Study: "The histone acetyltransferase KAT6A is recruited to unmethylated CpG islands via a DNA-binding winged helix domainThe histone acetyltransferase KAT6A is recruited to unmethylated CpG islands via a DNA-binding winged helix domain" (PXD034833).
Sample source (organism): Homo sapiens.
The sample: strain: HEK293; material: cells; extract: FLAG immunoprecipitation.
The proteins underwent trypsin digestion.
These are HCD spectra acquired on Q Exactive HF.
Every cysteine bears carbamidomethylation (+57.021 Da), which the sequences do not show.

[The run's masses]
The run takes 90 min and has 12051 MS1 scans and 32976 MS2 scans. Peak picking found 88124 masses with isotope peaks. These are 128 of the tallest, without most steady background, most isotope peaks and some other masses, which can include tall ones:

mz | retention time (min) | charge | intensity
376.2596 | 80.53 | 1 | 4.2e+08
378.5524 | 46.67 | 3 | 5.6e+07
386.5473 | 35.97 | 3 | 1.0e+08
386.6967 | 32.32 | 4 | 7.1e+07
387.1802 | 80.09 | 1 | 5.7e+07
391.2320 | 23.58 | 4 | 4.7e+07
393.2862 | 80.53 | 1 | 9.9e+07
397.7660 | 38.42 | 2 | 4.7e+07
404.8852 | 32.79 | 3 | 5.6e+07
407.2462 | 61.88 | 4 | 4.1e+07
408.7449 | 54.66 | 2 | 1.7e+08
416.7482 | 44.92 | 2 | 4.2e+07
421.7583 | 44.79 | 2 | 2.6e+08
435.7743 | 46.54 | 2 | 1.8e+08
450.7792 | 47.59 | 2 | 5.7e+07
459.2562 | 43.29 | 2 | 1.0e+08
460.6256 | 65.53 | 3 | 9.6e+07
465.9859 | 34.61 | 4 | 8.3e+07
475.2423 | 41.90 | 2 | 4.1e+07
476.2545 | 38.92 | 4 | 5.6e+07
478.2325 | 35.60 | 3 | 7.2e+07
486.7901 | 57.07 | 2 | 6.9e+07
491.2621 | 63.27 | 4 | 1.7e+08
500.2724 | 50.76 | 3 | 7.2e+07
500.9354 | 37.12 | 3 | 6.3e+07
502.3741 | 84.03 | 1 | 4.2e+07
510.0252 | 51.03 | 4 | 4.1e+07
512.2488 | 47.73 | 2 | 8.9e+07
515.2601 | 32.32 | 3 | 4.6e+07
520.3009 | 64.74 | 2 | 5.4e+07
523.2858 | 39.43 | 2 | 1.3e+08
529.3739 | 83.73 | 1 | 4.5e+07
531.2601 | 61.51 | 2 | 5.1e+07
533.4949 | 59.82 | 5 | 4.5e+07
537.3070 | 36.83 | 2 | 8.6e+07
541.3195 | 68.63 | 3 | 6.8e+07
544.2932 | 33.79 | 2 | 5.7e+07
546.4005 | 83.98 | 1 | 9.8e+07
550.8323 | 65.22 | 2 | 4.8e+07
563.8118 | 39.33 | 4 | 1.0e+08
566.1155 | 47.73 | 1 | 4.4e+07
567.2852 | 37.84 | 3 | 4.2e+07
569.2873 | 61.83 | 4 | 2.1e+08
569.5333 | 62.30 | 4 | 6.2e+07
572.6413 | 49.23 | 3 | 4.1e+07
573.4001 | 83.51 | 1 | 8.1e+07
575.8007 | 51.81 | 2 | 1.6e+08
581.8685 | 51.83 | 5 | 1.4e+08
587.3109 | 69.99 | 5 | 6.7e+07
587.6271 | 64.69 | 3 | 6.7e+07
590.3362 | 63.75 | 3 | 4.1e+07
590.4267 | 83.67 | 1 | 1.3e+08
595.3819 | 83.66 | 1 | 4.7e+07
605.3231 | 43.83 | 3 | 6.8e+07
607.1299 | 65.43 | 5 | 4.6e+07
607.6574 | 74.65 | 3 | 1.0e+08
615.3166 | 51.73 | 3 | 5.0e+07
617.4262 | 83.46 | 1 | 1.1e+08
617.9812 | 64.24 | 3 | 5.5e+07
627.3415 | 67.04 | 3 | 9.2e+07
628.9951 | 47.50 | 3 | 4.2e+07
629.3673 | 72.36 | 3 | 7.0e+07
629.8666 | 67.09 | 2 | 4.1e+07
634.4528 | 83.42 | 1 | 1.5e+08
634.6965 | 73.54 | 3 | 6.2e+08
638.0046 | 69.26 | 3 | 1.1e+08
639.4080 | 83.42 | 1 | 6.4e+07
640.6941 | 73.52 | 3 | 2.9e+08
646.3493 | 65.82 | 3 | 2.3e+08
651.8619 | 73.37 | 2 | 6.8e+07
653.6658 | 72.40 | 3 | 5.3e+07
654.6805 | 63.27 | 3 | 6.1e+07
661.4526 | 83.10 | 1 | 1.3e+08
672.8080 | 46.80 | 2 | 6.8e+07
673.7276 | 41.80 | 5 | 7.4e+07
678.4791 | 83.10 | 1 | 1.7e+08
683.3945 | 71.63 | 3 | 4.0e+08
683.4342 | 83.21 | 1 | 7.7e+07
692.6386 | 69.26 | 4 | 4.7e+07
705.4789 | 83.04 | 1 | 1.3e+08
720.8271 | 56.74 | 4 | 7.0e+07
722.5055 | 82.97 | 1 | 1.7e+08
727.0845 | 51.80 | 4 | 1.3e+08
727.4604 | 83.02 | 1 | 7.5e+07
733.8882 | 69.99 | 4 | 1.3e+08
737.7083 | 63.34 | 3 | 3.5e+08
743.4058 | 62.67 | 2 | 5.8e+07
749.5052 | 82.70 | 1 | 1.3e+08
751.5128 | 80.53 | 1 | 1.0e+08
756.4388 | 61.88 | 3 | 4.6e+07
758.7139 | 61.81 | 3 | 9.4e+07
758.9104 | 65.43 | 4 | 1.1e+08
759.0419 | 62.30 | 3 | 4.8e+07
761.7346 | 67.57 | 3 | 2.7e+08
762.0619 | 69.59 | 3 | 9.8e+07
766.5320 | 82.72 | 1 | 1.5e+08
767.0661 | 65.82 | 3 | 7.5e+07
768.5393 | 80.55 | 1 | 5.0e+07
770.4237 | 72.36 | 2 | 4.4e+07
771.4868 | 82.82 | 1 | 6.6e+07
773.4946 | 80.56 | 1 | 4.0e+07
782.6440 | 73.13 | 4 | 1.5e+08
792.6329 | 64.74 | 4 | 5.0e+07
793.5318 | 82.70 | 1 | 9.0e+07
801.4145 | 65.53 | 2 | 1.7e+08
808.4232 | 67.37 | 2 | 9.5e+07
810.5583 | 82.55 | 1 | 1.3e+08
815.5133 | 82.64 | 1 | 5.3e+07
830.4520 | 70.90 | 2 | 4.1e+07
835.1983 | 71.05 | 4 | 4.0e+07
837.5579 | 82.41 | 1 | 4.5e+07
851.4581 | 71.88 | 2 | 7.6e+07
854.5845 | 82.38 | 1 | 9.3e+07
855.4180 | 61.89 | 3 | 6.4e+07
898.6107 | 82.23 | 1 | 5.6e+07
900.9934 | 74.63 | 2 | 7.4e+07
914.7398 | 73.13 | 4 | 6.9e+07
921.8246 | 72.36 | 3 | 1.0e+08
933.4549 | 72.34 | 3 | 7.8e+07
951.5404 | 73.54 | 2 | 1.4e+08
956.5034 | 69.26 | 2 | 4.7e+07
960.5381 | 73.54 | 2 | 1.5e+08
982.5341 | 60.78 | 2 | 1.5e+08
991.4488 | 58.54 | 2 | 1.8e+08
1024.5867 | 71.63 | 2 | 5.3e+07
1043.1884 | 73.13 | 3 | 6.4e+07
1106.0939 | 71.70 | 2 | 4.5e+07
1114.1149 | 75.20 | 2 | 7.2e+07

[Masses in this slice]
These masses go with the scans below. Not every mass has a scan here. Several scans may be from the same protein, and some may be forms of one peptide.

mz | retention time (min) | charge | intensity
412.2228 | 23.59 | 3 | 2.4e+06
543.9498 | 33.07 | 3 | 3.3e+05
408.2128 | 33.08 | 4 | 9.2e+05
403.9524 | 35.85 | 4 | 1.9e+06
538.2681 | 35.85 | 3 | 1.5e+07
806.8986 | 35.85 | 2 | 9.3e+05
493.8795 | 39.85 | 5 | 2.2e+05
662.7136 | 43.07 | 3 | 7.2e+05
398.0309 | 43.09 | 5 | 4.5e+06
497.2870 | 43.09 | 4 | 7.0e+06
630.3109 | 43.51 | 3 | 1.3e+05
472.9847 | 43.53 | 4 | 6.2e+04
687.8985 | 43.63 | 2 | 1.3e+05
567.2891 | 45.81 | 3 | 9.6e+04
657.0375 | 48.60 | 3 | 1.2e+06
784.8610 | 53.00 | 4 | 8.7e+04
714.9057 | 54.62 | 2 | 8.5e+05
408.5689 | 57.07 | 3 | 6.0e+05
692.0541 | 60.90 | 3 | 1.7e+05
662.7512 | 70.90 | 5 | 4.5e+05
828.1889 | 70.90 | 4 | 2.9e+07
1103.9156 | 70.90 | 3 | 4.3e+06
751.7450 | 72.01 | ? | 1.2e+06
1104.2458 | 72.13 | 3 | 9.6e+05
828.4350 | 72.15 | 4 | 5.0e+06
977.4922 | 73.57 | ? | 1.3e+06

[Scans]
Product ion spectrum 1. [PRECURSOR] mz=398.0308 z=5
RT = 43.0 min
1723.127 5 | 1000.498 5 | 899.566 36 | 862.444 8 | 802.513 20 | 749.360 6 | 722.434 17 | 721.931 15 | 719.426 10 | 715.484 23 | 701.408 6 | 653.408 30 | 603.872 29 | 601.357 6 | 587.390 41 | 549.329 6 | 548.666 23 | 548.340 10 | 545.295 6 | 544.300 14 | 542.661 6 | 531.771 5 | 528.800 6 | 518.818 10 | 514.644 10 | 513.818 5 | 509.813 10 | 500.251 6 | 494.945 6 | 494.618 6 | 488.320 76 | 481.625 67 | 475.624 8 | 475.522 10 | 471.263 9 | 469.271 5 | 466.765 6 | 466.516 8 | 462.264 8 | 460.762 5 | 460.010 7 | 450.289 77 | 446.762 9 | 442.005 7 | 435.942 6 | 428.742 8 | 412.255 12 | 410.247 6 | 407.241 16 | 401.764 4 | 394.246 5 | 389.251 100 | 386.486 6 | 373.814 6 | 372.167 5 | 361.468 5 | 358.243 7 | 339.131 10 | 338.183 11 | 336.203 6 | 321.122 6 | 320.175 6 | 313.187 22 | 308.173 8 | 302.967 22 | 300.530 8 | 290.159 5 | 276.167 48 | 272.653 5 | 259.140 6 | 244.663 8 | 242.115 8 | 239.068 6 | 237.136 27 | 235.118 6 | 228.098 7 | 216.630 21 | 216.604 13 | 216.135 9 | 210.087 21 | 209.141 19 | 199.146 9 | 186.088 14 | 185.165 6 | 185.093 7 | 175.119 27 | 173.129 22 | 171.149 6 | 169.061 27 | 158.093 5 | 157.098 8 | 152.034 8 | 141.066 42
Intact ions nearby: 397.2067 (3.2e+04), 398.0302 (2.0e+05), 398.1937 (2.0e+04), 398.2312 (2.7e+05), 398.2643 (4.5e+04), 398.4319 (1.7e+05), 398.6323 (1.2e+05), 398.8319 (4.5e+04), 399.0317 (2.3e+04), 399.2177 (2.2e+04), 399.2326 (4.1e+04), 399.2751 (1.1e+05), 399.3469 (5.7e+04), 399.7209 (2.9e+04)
Call: ANGTTVHVGIHPSKVVITR (0.99)
Protein: Large ribosomal subunit protein uL24 (RPL26, P61254) (or a close relative)
Marked peaks: 175.119 (y1), 276.167 (y2), 389.251 (y3), 488.320 (y4), 244.663 (y4(2+)), 587.390 (y5), 715.484 (y6), 358.243 (y6(2+)), 802.513 (y7), 401.764 (y7(2+)), 899.566 (y8), 450.289 (y8(2+)), 300.530 (y8(3+)), 518.818 (y9(2+)), 603.872 (y11(2+)), 653.408 (y12(2+)), 435.942 (y12(3+)), 721.931 (y13(2+)), 481.625 (y13(3+)), 514.644 (y14(3+)), 548.340 (y15(3+)), 186.088 (b2), 259.140 (y2-NH3), 509.813 (y9-H2O(2+)), 169.061 (b2-NH3), 158.093 (a2), 157.098 (int(VG)), 171.149 (int(VV-CO)), 185.093 (int(PS)), 199.146 (int(VV)), 209.141 (int(VH-CO)), 216.135 (int(SK)), 235.118 (int(HP)), 237.136 (int(VH)), 308.173 (int(GIH)), 313.187 (int(PSK)), 320.175 (int(TVH-H2O)), 336.203 (int(VHV)), 338.183 (int(TVH)), 407.241 (int(HVGI)), 412.255 (int(PSKV)), 722.434 (y13(2+) M+1)

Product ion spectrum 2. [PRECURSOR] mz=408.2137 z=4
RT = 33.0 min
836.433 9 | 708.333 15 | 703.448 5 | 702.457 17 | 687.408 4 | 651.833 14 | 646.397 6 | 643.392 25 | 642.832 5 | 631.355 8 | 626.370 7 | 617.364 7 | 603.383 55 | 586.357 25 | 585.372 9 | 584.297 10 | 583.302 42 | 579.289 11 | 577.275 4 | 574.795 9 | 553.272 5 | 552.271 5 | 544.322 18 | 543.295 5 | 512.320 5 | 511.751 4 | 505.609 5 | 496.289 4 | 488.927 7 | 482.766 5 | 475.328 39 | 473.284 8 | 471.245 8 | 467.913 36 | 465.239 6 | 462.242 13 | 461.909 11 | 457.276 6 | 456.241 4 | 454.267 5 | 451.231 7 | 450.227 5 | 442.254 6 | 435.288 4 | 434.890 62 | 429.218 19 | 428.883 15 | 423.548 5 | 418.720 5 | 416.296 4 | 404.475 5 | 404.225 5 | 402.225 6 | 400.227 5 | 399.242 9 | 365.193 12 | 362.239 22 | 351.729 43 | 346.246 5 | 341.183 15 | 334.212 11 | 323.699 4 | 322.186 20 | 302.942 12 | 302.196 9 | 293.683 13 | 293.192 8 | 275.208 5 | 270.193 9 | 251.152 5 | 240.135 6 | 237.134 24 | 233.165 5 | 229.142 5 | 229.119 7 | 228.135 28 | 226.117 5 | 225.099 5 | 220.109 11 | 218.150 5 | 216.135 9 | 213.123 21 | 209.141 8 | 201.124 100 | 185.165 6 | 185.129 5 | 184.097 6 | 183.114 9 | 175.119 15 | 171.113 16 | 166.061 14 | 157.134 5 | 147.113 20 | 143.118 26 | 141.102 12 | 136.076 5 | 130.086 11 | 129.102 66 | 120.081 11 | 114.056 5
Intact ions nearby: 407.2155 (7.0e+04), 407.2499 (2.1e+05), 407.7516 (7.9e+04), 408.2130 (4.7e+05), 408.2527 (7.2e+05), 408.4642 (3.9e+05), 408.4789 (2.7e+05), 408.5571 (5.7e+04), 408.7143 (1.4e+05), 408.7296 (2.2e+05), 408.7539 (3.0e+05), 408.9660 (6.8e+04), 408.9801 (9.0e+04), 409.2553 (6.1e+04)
Call: DLVHSNKKEQEFR (0.99)
Protein: Thyroid hormone receptor-associated protein 3 (THRAP3, Q9Y2W1)
Marked peaks: 175.119 (y1), 322.186 (y2), 451.231 (y3), 226.117 (y3(2+)), 579.289 (y4), 708.333 (y5), 836.433 (y6), 418.720 (y6(2+)), 482.766 (y7(2+)), 583.302 (y9(2+)), 651.833 (y10(2+)), 434.890 (y10(3+)), 467.913 (y11(3+)), 505.609 (y12(3+)), 229.119 (b2), 574.795 (y9-NH3(2+)), 642.832 (y10-H2O(2+)), 201.124 (a2), 120.081 (immonium F)

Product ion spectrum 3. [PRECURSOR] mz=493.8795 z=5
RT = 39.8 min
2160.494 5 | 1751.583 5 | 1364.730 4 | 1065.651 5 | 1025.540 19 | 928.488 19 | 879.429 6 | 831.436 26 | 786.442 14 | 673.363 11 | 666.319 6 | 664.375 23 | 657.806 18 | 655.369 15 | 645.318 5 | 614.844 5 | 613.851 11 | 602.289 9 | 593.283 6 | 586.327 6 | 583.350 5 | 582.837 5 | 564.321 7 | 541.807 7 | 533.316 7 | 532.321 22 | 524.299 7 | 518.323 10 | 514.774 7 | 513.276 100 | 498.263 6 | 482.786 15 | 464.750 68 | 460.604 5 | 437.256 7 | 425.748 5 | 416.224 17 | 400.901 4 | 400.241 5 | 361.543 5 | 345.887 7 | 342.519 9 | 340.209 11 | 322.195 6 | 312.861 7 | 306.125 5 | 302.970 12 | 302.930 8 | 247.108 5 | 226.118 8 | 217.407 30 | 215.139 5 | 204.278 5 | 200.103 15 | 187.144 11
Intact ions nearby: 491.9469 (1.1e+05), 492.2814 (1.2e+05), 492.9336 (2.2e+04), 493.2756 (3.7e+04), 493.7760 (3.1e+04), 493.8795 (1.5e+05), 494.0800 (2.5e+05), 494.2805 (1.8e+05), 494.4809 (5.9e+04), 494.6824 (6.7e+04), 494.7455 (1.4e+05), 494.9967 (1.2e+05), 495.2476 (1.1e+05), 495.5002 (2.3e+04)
Call: TKGRPKAPQVYTIPPPKEQMAK (0.90)
Marked peaks: 831.436 (y7), 416.224 (y7(2+)), 928.488 (y8), 464.750 (y8(2+)), 1025.540 (y9), 513.276 (y9(2+)), 342.519 (y9(3+)), 482.786 (b9(2+)), 322.195 (b9(3+)), 532.321 (b10(2+)), 613.851 (b11(2+)), 664.375 (b12(2+)), 655.369 (b12-H2O(2+)), 187.144 (int(TI-CO)), 215.139 (int(TI)), 226.118 (int(PQ))

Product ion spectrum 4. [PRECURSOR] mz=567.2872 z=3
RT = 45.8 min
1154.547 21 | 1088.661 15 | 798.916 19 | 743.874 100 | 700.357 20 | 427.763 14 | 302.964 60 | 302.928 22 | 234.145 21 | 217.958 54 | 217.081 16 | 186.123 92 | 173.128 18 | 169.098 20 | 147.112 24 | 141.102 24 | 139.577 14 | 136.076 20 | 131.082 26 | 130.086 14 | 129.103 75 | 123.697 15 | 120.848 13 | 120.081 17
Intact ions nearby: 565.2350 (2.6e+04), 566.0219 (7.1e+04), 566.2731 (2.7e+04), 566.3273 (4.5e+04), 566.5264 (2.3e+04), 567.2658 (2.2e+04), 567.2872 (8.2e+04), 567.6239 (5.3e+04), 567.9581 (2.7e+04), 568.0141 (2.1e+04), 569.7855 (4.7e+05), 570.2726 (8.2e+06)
Call: not identified

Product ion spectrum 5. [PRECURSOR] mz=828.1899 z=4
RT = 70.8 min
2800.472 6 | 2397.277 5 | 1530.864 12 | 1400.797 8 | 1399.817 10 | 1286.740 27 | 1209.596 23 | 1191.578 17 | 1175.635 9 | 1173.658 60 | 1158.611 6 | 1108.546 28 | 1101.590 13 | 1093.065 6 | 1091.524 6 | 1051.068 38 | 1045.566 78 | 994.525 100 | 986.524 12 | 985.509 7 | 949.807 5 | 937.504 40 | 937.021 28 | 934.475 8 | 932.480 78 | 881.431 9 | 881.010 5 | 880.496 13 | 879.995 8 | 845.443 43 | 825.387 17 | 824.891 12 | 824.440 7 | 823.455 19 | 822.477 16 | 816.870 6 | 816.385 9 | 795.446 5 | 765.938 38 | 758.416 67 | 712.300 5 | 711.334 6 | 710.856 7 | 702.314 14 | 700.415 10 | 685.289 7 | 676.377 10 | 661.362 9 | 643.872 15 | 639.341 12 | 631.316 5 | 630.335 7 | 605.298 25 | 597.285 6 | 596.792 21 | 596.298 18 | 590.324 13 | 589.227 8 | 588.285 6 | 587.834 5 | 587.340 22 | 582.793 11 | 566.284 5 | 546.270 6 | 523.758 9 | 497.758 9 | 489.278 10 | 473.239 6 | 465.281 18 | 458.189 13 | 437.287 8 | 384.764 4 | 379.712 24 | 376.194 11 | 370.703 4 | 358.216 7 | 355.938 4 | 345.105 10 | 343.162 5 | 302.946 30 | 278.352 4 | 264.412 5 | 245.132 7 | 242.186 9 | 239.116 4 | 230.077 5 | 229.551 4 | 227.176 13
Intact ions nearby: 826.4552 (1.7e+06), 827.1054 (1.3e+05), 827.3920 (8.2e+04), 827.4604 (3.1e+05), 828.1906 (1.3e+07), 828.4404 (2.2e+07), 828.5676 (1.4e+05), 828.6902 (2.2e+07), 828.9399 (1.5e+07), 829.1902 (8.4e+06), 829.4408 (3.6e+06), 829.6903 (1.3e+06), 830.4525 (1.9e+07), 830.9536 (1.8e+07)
Call: IITHPNFNGNTLDNDIMLIKLSSPATLNSR (0.99)
Protein: Trypsin (P00761, Sus scrofa), a common contaminant
Marked peaks: 376.194 (y3), 489.278 (y4), 590.324 (y5), 661.362 (y6), 758.416 (y7), 379.712 (y7(2+)), 845.443 (y8), 932.480 (y9), 1045.566 (y10), 1173.658 (y11), 587.340 (y11(2+)), 1286.740 (y12), 643.872 (y12(2+)), 1399.817 (y13), 700.415 (y13(2+)), 1530.864 (y14), 765.938 (y14(2+)), 822.477 (y15(2+)), 879.995 (y16(2+)), 937.021 (y17(2+)), 1051.068 (y19(2+)), 1101.590 (y20(2+)), 1158.611 (y21(2+)), 227.176 (b2), 465.281 (b4), 676.377 (b6), 823.455 (b7), 994.525 (b9), 497.758 (b9(2+)), 1108.546 (b10), 1209.596 (b11), 605.298 (b11(2+)), 370.703 (y7-H2O(2+)), 985.509 (y18-H2O(2+)), 1093.065 (y20-NH3(2+)), 1091.524 (b10-NH3), 546.270 (b10-NH3(2+)), 1191.578 (b11-H2O), 596.298 (b11-H2O(2+)), 596.792 (b11-NH3(2+)), 710.856 (b13-NH3(2+)), 824.891 (b15-H2O(2+)), 825.387 (b15-NH3(2+)), 881.431 (b16-H2O(2+)), 437.287 (a4), 795.446 (a7), 230.077 (int(DN)), 239.116 (int(TH)), 242.186 (int(IK)), 245.132 (int(IM)), 343.162 (int(LDN)), 345.105 (int(DND)), 358.216 (int(IML)), 458.189 (int(LDND)), 473.239 (int(DIML)), 880.496 (y16(2+) M+1)

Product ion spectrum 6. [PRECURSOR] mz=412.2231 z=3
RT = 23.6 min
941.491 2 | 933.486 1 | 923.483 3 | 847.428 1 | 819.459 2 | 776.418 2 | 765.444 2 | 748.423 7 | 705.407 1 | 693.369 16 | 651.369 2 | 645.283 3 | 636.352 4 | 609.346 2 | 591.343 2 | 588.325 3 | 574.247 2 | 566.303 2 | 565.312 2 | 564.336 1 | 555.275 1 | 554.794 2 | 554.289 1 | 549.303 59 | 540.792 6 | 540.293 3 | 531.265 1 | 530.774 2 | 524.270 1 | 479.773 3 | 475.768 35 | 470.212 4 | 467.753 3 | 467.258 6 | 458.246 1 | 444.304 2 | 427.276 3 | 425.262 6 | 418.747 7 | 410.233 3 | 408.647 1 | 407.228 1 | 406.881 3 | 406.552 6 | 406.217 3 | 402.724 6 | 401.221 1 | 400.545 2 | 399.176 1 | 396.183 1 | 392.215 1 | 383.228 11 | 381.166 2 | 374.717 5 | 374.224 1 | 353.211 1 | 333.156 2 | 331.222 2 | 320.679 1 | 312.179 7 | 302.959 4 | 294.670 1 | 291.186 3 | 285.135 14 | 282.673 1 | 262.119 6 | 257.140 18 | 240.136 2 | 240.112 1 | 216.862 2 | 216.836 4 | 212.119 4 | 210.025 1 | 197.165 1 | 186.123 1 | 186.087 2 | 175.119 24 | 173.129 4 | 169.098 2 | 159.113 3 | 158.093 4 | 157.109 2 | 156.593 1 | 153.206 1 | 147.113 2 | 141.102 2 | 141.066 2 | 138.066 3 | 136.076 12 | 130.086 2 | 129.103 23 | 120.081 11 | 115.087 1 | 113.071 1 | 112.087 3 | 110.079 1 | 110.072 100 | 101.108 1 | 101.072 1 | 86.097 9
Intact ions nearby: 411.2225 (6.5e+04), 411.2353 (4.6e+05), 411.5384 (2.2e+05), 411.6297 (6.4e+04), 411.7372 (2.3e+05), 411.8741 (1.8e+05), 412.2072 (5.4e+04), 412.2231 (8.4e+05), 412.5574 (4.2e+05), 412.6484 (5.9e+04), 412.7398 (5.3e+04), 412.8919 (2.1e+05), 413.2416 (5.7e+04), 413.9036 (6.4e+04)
Call: HFNAPSHIRR (0.99)
Protein: Large ribosomal subunit protein uL24 (RPL26, P61254)
Marked peaks: 175.119 (y1), 331.222 (y2), 444.304 (y3), 291.186 (y4(2+)), 765.444 (y6), 383.228 (y6(2+)), 418.747 (y7(2+)), 475.768 (y8(2+)), 549.303 (y9(2+)), 285.135 (b2), 399.176 (b3), 470.212 (b4), 396.183 (b7(2+)), 530.774 (b9(2+)), 157.109 (y1-H2O), 158.093 (y1-NH3), 427.276 (y3-NH3), 564.336 (y4-NH3), 282.673 (y4-NH3(2+)), 651.369 (y5-NH3), 748.423 (y6-NH3), 374.224 (y6-H2O(2+)), 374.717 (y6-NH3(2+)), 819.459 (y7-NH3), 410.233 (y7-NH3(2+)), 467.258 (y8-NH3(2+)), 540.293 (y9-H2O(2+)), 540.792 (y9-NH3(2+)), 381.166 (b3-H2O), 257.140 (a2), 406.217 (precursor-H2O(3+)), 406.552 (precursor-NH3(3+)), 141.102 (int(AP-CO)), 169.098 (int(AP)), 186.087 (int(NA)), 262.119 (int(FN)), 333.156 (int(FNA)), 86.097 (immonium L/I), 110.072 (immonium H), 112.087 (immonium R-NH3), 120.081 (immonium F)

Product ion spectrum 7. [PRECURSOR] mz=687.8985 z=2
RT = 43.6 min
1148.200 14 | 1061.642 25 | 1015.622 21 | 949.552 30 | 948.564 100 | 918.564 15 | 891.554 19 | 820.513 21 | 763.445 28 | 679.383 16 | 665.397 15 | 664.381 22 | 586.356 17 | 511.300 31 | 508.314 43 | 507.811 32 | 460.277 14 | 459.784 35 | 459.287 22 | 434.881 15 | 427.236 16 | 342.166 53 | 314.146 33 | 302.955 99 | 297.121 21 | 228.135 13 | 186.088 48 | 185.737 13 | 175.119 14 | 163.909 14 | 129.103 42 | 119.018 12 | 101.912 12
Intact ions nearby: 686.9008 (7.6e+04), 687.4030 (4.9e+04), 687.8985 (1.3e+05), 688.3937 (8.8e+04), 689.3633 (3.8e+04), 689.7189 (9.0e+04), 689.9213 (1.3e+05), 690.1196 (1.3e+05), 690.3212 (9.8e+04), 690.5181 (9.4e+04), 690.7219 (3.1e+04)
Call: GQQIGKVVQVYR (0.99)
Protein: Large ribosomal subunit protein uL24 (RPL26, P61254) (or a close relative)
Marked peaks: 175.119 (y1), 664.381 (y5), 763.445 (y6), 891.554 (y7), 948.564 (y8), 1061.642 (y9), 186.088 (b2), 314.146 (b3), 427.236 (b4), 297.121 (b3-NH3), 679.383 (precursor-NH3(2+))

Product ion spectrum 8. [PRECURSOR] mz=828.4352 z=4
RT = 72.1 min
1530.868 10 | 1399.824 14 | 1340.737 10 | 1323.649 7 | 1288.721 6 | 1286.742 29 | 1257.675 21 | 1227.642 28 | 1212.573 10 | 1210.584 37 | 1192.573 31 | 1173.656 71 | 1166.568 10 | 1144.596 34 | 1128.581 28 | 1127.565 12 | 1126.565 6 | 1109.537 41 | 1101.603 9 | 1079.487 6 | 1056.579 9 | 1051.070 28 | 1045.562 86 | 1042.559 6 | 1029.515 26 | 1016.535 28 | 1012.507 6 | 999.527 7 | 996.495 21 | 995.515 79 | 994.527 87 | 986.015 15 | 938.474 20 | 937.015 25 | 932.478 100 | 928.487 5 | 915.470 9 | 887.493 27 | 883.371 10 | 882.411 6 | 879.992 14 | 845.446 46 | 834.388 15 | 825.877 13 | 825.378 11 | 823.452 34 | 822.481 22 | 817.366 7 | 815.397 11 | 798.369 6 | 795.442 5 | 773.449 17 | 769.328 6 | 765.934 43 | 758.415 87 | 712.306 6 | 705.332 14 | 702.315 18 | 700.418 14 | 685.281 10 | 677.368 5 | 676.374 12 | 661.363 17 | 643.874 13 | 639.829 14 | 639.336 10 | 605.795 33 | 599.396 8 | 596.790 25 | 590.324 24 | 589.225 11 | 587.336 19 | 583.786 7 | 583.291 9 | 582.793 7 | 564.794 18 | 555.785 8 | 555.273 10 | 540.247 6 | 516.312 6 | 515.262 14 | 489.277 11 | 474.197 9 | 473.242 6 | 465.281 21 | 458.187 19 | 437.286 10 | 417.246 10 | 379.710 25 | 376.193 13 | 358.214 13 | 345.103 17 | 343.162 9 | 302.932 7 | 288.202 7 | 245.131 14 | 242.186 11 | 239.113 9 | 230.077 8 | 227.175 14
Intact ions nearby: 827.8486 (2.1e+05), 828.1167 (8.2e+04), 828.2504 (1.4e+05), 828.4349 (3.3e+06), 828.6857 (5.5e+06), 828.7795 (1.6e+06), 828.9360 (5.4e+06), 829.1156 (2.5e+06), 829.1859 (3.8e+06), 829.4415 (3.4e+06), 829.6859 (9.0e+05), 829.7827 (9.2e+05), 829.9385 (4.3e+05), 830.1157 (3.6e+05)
Against scan 5, this peptide measures about 0.98 Da heavier. Recurring here: that scan's y13(2+), y14, y14(2+), y15(2+), y16(2+), y17(2+), y19(2+) and y20(2+). Shifted by that mass, divided by the ion's charge: that scan's b10 to 1109.537, b11 to 1210.584, b11(2+) to 605.795.
Call: IITHPNFN(deam)GNTLDNDIMLIKLSSPATLNSR (0.98)
Protein: Trypsin (P00761, Sus scrofa), a common contaminant
Marked peaks: 376.193 (y3), 489.277 (y4), 590.324 (y5), 661.363 (y6), 758.415 (y7), 379.710 (y7(2+)), 845.446 (y8), 932.478 (y9), 1045.562 (y10), 1173.656 (y11), 587.336 (y11(2+)), 1286.742 (y12), 643.874 (y12(2+)), 1399.824 (y13), 700.418 (y13(2+)), 1530.868 (y14), 765.934 (y14(2+)), 822.481 (y15(2+)), 879.992 (y16(2+)), 937.015 (y17(2+)), 994.527 (y18(2+)), 1051.070 (y19(2+)), 1101.603 (y20(2+)), 227.175 (b2), 465.281 (b4), 676.374 (b6), 823.452 (b7), 938.474 (b8), 1109.537 (b10), 555.273 (b10(2+)), 1210.584 (b11), 605.795 (b11(2+)), 834.388 (b15(2+)), 986.015 (y18-NH3(2+)), 1042.559 (y19-NH3(2+)), 1192.573 (b11-H2O), 596.790 (b11-H2O(2+)), 825.378 (b15-H2O(2+)), 825.877 (b15-NH3(2+)), 882.411 (b16-NH3(2+)), 437.286 (a4), 230.077 (int(DN)), 239.113 (int(TH)), 242.186 (int(IK)), 245.131 (int(IM)), 343.162 (int(LDN)), 345.103 (int(DND)), 358.214 (int(IML)), 458.187 (int(LDND)), 473.242 (int(DIML)), 474.197 (int(PNFN(deam)))

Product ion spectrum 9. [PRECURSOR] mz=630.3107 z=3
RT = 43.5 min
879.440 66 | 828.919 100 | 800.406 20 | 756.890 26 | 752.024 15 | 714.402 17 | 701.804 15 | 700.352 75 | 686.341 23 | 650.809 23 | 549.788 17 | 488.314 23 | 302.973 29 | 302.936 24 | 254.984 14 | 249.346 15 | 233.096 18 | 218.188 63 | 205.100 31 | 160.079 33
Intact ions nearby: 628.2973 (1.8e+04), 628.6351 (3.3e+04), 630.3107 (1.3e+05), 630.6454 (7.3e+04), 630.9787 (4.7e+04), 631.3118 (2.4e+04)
Call: MTGSLVSDRSHDDIVTR (0.99)
Protein: Histone acetyltransferase KAT5 (KAT5, Q92993)
Marked peaks: 488.314 (y4), 549.788 (y9(2+)), 650.809 (y11(2+)), 700.352 (y12(2+)), 756.890 (y13(2+)), 800.406 (y14(2+)), 828.919 (y15(2+)), 879.440 (y16(2+)), 233.096 (b2), 205.100 (a2)

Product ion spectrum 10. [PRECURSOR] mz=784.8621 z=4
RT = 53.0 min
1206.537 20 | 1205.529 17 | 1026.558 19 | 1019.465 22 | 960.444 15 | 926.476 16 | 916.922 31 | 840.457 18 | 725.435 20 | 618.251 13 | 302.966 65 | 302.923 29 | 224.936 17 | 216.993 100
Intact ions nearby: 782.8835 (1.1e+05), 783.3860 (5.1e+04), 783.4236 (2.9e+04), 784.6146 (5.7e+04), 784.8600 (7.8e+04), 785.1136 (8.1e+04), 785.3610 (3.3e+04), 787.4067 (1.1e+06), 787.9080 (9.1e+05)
Call: TSITDSREEEGVSESEDGGGSSVDSLAAHVK at M+1 (0.60)
Protein: Centrosome-associated protein ALMS1 (ALMS1, Q8TCU4), if the peptide is right
Marked peaks: 725.435 (y7), 840.457 (y8), 1026.558 (y10), 1019.465 (b9), 1205.529 (b11), 1206.537 (b11 M+1)

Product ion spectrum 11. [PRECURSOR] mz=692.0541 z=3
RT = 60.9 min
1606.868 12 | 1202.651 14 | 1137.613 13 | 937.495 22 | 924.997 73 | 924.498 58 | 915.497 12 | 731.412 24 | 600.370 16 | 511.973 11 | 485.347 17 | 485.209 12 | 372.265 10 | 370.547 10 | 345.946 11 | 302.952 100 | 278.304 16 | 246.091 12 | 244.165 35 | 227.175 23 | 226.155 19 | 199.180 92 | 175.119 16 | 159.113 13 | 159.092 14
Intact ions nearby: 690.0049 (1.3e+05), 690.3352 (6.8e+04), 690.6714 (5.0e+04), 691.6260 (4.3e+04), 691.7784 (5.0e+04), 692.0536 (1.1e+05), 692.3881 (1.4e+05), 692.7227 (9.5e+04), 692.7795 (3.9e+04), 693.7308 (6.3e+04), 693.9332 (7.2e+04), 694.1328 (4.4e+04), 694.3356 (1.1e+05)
Call: IISETSKIETQIMDIKPK (0.90)
Protein: Kinesin-like protein KIF20B (KIF20B, Q96Q89)
Marked peaks: 244.165 (y2), 372.265 (y3), 485.347 (y4), 600.370 (y5), 731.412 (y6), 1202.651 (y10), 924.498 (y16(2+)), 227.175 (b2), 226.155 (y2-H2O), 915.497 (y16-H2O(2+)), 199.180 (a2), 924.997 (y16(2+) M+1)

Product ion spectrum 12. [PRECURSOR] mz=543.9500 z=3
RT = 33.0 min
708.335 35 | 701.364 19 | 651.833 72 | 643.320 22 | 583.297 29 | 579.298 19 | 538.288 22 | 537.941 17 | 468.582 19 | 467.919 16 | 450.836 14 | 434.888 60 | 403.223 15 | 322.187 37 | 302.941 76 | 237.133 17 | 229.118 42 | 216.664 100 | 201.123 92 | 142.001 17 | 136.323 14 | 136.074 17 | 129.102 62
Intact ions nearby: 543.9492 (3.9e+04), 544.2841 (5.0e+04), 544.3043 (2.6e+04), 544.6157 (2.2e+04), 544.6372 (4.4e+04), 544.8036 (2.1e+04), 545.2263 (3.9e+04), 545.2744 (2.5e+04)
Same neutral mass as scan 2, in a different charge state and at about the same time. Shared peaks include scan 2's b2, y2, y4, y5, y9(2+), y10(2+) and y10(3+).
Call: DLVHSNKKEQEFR (0.99)
Protein: Thyroid hormone receptor-associated protein 3 (THRAP3, Q9Y2W1)
Marked peaks: 322.187 (y2), 579.298 (y4), 708.335 (y5), 583.297 (y9(2+)), 651.833 (y10(2+)), 434.888 (y10(3+)), 701.364 (y11(2+)), 229.118 (b2), 643.320 (y10-NH3(2+)), 201.123 (a2), 537.941 (precursor-H2O(3+)), 237.133 (int(VH))

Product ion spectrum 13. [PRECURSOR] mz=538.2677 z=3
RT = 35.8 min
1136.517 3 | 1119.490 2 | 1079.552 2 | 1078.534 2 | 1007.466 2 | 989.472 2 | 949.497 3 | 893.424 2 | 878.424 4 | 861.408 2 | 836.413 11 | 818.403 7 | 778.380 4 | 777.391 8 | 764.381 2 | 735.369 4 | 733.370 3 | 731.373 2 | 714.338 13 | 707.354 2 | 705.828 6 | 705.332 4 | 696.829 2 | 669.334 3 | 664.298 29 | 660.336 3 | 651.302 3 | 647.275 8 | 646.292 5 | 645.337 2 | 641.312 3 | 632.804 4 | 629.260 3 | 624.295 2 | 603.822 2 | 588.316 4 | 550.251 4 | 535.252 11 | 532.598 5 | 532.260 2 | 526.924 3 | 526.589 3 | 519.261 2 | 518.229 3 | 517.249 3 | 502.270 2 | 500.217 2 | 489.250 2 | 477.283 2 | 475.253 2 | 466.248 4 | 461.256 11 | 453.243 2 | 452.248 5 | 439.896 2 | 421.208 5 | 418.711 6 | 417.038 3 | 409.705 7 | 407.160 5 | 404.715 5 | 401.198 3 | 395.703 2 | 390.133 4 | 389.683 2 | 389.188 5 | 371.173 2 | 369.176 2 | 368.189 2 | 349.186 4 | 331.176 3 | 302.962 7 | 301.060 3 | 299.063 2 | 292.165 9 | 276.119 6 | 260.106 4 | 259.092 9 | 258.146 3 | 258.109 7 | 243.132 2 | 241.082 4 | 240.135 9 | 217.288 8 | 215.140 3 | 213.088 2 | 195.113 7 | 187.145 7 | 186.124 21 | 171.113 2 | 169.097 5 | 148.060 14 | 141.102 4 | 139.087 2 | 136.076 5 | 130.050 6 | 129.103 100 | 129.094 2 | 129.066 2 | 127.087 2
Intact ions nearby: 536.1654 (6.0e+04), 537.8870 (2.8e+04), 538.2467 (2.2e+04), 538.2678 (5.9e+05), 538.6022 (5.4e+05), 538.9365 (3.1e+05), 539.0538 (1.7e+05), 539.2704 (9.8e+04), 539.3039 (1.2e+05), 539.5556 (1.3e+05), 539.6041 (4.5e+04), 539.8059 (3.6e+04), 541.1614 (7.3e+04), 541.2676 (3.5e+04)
Call: GKYKEETIEKMQE (0.99)
Protein: Large ribosomal subunit protein uL24 (RPL26, P61254)
Marked peaks: 148.060 (y1), 276.119 (y2), 407.160 (y3), 535.252 (y4), 664.298 (y5), 777.391 (y6), 389.188 (y6(2+)), 878.424 (y7), 1007.466 (y8), 1136.517 (y9), 632.804 (y10(2+)), 714.338 (y11(2+)), 778.380 (y12(2+)), 519.261 (y12(3+)), 186.124 (b2), 349.186 (b3), 477.283 (b4), 735.369 (b6), 368.189 (b6(2+)), 836.413 (b7), 418.711 (b7(2+)), 949.497 (b8), 475.253 (b8(2+)), 1078.534 (b9), 603.822 (b10(2+)), 669.334 (b11(2+)), 733.370 (b12(2+)), 130.050 (y1-H2O), 258.109 (y2-H2O), 259.092 (y2-NH3), 390.133 (y3-NH3), 517.249 (y4-H2O), 518.229 (y4-NH3), 646.292 (y5-H2O), 647.275 (y5-NH3), 861.408 (y7-NH3), 989.472 (y8-H2O), 1119.490 (y9-NH3), 624.295 (y10-NH3(2+)), 705.332 (y11-H2O(2+)), 705.828 (y11-NH3(2+)), 169.097 (b2-NH3), 331.176 (b3-H2O), 588.316 (b5-H2O), 818.403 (b7-H2O), 409.705 (b7-H2O(2+)), 466.248 (b8-H2O(2+)), 660.336 (b11-H2O(2+)), 532.260 (precursor-H2O(3+)), 532.598 (precursor-NH3(3+)), 187.145 (int(TI-CO)), 215.140 (int(TI)), 240.135 (int(KE-H2O)), 243.132 (int(IE)), 258.146 (int(KE)), 260.106 (int(MQ)), 292.165 (int(KY)), 421.208 (int(YKE)), 502.270 (int(IEKM)), 550.251 (int(YKEE)), 136.076 (immonium Y)

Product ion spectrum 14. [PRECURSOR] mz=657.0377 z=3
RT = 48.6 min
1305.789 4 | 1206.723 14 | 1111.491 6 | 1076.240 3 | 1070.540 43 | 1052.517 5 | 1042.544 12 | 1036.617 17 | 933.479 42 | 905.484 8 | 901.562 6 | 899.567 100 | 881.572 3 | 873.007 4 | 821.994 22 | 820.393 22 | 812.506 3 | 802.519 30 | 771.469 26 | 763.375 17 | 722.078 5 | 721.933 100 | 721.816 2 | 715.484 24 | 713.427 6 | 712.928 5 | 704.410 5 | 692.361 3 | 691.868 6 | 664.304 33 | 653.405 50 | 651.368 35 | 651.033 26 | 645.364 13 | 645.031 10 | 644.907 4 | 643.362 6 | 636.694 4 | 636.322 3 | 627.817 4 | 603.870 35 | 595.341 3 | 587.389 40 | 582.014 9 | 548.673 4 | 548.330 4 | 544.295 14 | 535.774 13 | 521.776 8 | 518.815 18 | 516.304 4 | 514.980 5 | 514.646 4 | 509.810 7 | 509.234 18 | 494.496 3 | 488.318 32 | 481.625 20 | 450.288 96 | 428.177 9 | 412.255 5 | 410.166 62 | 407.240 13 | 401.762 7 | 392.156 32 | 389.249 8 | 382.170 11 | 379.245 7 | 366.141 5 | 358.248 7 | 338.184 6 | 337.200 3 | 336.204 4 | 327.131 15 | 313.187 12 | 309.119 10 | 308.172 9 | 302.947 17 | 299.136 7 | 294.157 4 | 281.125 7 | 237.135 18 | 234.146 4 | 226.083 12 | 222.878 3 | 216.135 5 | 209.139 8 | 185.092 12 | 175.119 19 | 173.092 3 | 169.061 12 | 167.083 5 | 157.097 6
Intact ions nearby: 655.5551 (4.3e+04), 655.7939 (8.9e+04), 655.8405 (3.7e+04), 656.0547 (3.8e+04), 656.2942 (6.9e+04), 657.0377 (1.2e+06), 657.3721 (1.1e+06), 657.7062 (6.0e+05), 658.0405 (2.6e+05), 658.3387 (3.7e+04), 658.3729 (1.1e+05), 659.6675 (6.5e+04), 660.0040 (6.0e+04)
Relative to scan 1, this peptide measures about 17.03 Da lighter. The peaks in common include scan 1's y7, y7(2+), y8, y8(2+), y9(2+), y11(2+), y12(2+) and y13(2+). Moved by the same mass: that scan's b2 to 169.061.
Call: AN(-nh3)GTTVHVGIHPSKVVITR (0.70)
Protein: Large ribosomal subunit protein uL24 (RPL26, P61254) (or a close relative), if the peptide is right
Marked peaks: 175.119 (y1), 389.249 (y3), 488.318 (y4), 587.389 (y5), 715.484 (y6), 358.248 (y6(2+)), 802.519 (y7), 401.762 (y7(2+)), 899.567 (y8), 450.288 (y8(2+)), 1036.617 (y9), 518.815 (y9(2+)), 1206.723 (y11), 603.870 (y11(2+)), 1305.789 (y12), 653.405 (y12(2+)), 721.933 (y13(2+)), 771.469 (y14(2+)), 821.994 (y15(2+)), 582.014 (y16(3+)), 169.061 (b2), 226.083 (b3), 327.131 (b4), 428.177 (b5), 664.304 (b7), 763.375 (b8), 820.393 (b9), 933.479 (b10), 1070.540 (b11), 535.774 (b11(2+)), 627.817 (b13(2+)), 691.868 (b14(2+)), 509.810 (y9-H2O(2+)), 712.928 (y13-H2O(2+)), 713.427 (y13-NH3(2+)), 309.119 (b4-H2O), 410.166 (b5-H2O), 509.234 (b6-H2O), 299.136 (a4), 905.484 (a10), 1042.544 (a11), 651.033 (precursor-H2O(3+)), 651.368 (precursor-NH3(3+)), 157.097 (int(VG)), 167.083 (int(PS-H2O)), 185.092 (int(PS)), 209.139 (int(VH-CO)), 216.135 (int(SK)), 237.135 (int(VH)), 294.157 (int(HVG)), 308.172 (int(GIH)), 313.187 (int(PSK)), 336.204 (int(VHV)), 338.184 (int(TVH)), 407.240 (int(HVGI)), 412.255 (int(PSKV))

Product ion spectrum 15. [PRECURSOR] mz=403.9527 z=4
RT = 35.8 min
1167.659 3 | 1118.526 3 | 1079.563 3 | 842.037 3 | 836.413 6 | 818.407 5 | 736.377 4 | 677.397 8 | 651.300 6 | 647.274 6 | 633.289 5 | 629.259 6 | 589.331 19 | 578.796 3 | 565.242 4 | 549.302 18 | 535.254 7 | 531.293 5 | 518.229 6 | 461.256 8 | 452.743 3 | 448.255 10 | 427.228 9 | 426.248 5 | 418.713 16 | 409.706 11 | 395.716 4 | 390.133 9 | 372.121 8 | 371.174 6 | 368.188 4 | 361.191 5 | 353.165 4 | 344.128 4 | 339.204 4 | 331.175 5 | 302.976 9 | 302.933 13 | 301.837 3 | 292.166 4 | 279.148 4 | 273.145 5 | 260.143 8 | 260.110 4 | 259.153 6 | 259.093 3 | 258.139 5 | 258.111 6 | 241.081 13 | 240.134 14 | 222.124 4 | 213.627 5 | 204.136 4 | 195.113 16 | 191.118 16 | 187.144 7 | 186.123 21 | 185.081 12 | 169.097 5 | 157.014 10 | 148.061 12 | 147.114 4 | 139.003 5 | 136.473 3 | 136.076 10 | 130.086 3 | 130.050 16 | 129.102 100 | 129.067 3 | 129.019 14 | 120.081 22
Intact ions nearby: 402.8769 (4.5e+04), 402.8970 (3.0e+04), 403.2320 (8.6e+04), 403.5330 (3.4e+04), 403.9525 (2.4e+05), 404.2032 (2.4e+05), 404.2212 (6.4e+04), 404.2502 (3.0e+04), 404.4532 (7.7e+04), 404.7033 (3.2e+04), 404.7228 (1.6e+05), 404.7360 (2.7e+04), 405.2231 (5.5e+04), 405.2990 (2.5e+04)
Same neutral mass as scan 13, at another charge and at about the same time. Recurring here: scan 13's b2, b6(2+), b7, b7(2+), y1 and y4.
Call: GKYKEETIEKMQE (0.90)
Protein: Large ribosomal subunit protein uL24 (RPL26, P61254)
Marked peaks: 148.061 (y1), 535.254 (y4), 186.123 (b2), 368.188 (b6(2+)), 836.413 (b7), 418.713 (b7(2+)), 130.050 (y1-H2O), 258.111 (y2-H2O), 259.093 (y2-NH3), 390.133 (y3-NH3), 518.229 (y4-NH3), 647.274 (y5-NH3), 169.097 (b2-NH3), 331.175 (b3-H2O), 818.407 (b7-H2O), 409.706 (b7-H2O(2+)), 549.302 (int(KYKE)), 136.076 (immonium Y)

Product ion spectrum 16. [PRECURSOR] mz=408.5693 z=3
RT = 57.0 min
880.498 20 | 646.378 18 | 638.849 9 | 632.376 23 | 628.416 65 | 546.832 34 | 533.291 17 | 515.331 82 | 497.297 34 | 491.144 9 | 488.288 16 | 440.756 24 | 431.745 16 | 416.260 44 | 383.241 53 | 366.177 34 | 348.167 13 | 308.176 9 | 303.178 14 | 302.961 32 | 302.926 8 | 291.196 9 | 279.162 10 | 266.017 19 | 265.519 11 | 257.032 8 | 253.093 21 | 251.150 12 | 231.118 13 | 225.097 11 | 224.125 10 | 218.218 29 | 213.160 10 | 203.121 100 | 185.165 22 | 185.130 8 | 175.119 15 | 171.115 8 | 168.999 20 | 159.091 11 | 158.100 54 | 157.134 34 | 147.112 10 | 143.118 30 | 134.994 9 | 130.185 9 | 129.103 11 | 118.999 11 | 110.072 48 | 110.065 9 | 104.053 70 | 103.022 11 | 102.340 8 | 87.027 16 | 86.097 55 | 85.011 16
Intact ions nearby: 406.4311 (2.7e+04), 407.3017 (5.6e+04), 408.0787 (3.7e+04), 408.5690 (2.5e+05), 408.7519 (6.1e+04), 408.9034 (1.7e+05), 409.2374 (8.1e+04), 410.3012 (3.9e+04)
Call: MVLDHLVIQR (0.99)
Protein: Chromodomain-helicase-DNA-binding protein 1 (CHD1, O14646) (or a close relative)
Marked peaks: 175.119 (y1), 303.178 (y2), 416.260 (y3), 515.331 (y4), 628.416 (y5), 383.241 (y6(2+)), 880.498 (y7), 440.756 (y7(2+)), 497.297 (y8(2+)), 546.832 (y9(2+)), 231.118 (b2), 431.745 (y7-H2O(2+)), 488.288 (y8-H2O(2+)), 203.121 (a2), 185.165 (int(VL-CO)), 213.160 (int(VL)), 225.097 (int(DH-CO)), 251.150 (int(HL)), 253.093 (int(DH)), 366.177 (int(LDH)), 86.097 (immonium L/I), 104.053 (immonium M), 110.072 (immonium H)

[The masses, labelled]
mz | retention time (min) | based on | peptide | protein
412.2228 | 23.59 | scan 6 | HFNAPSHIRR | RPL26
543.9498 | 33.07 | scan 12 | DLVHSNKKEQEFR | THRAP3
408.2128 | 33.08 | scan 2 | DLVHSNKKEQEFR | THRAP3
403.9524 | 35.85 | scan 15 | GKYKEETIEKMQE | RPL26
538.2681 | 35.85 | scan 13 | GKYKEETIEKMQE | RPL26
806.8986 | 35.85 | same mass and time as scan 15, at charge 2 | GKYKEETIEKMQE | RPL26
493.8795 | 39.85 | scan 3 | TKGRPKAPQVYTIPPPKEQMAK | -
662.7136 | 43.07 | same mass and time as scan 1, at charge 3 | ANGTTVHVGIHPSKVVITR | RPL26 (or a close relative)
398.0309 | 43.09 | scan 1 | ANGTTVHVGIHPSKVVITR | RPL26 (or a close relative)
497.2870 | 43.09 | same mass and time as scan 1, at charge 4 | ANGTTVHVGIHPSKVVITR | RPL26 (or a close relative)
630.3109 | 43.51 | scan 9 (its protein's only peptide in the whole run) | MTGSLVSDRSHDDIVTR | KAT5 (rests on one peptide)
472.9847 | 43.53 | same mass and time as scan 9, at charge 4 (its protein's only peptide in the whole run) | MTGSLVSDRSHDDIVTR | KAT5 (rests on one peptide)
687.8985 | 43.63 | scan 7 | GQQIGKVVQVYR | RPL26 (or a close relative)
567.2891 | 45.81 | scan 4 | not assigned | -
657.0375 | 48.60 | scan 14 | AN(-nh3)GTTVHVGIHPSKVVITR (uncertain) | RPL26 (or a close relative), if the peptide is right
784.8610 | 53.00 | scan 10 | TSITDSREEEGVSESEDGGGSSVDSLAAHVK at M+1 (uncertain) | ALMS1, if the peptide is right
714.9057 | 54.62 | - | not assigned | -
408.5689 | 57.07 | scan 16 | MVLDHLVIQR | CHD1 (or a close relative)
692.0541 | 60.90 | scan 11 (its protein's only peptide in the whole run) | IISETSKIETQIMDIKPK | KIF20B (rests on one peptide)
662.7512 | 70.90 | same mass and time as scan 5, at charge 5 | IITHPNFNGNTLDNDIMLIKLSSPATLNSR | Trypsin (P00761) of Sus scrofa, a contaminant
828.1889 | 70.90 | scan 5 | IITHPNFNGNTLDNDIMLIKLSSPATLNSR | Trypsin (P00761) of Sus scrofa, a contaminant
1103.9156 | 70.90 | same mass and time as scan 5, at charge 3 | IITHPNFNGNTLDNDIMLIKLSSPATLNSR | Trypsin (P00761) of Sus scrofa, a contaminant
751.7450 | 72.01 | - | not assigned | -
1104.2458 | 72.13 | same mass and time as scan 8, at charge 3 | IITHPNFN(deam)GNTLDNDIMLIKLSSPATLNSR | Trypsin (P00761) of Sus scrofa, a contaminant
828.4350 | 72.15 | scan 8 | IITHPNFN(deam)GNTLDNDIMLIKLSSPATLNSR | Trypsin (P00761) of Sus scrofa, a contaminant
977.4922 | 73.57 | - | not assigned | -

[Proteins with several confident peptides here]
- Scans 1, 6, 7, 13 and 15: 4 peptides of Large ribosomal subunit protein uL24 (RPL26, P61254). These scans cover residues 18-27, 64-75, 90-108 and 133-145 of its 145 residues. 2 of the peptides could also come from a close relative. Scan 14 may belong here too.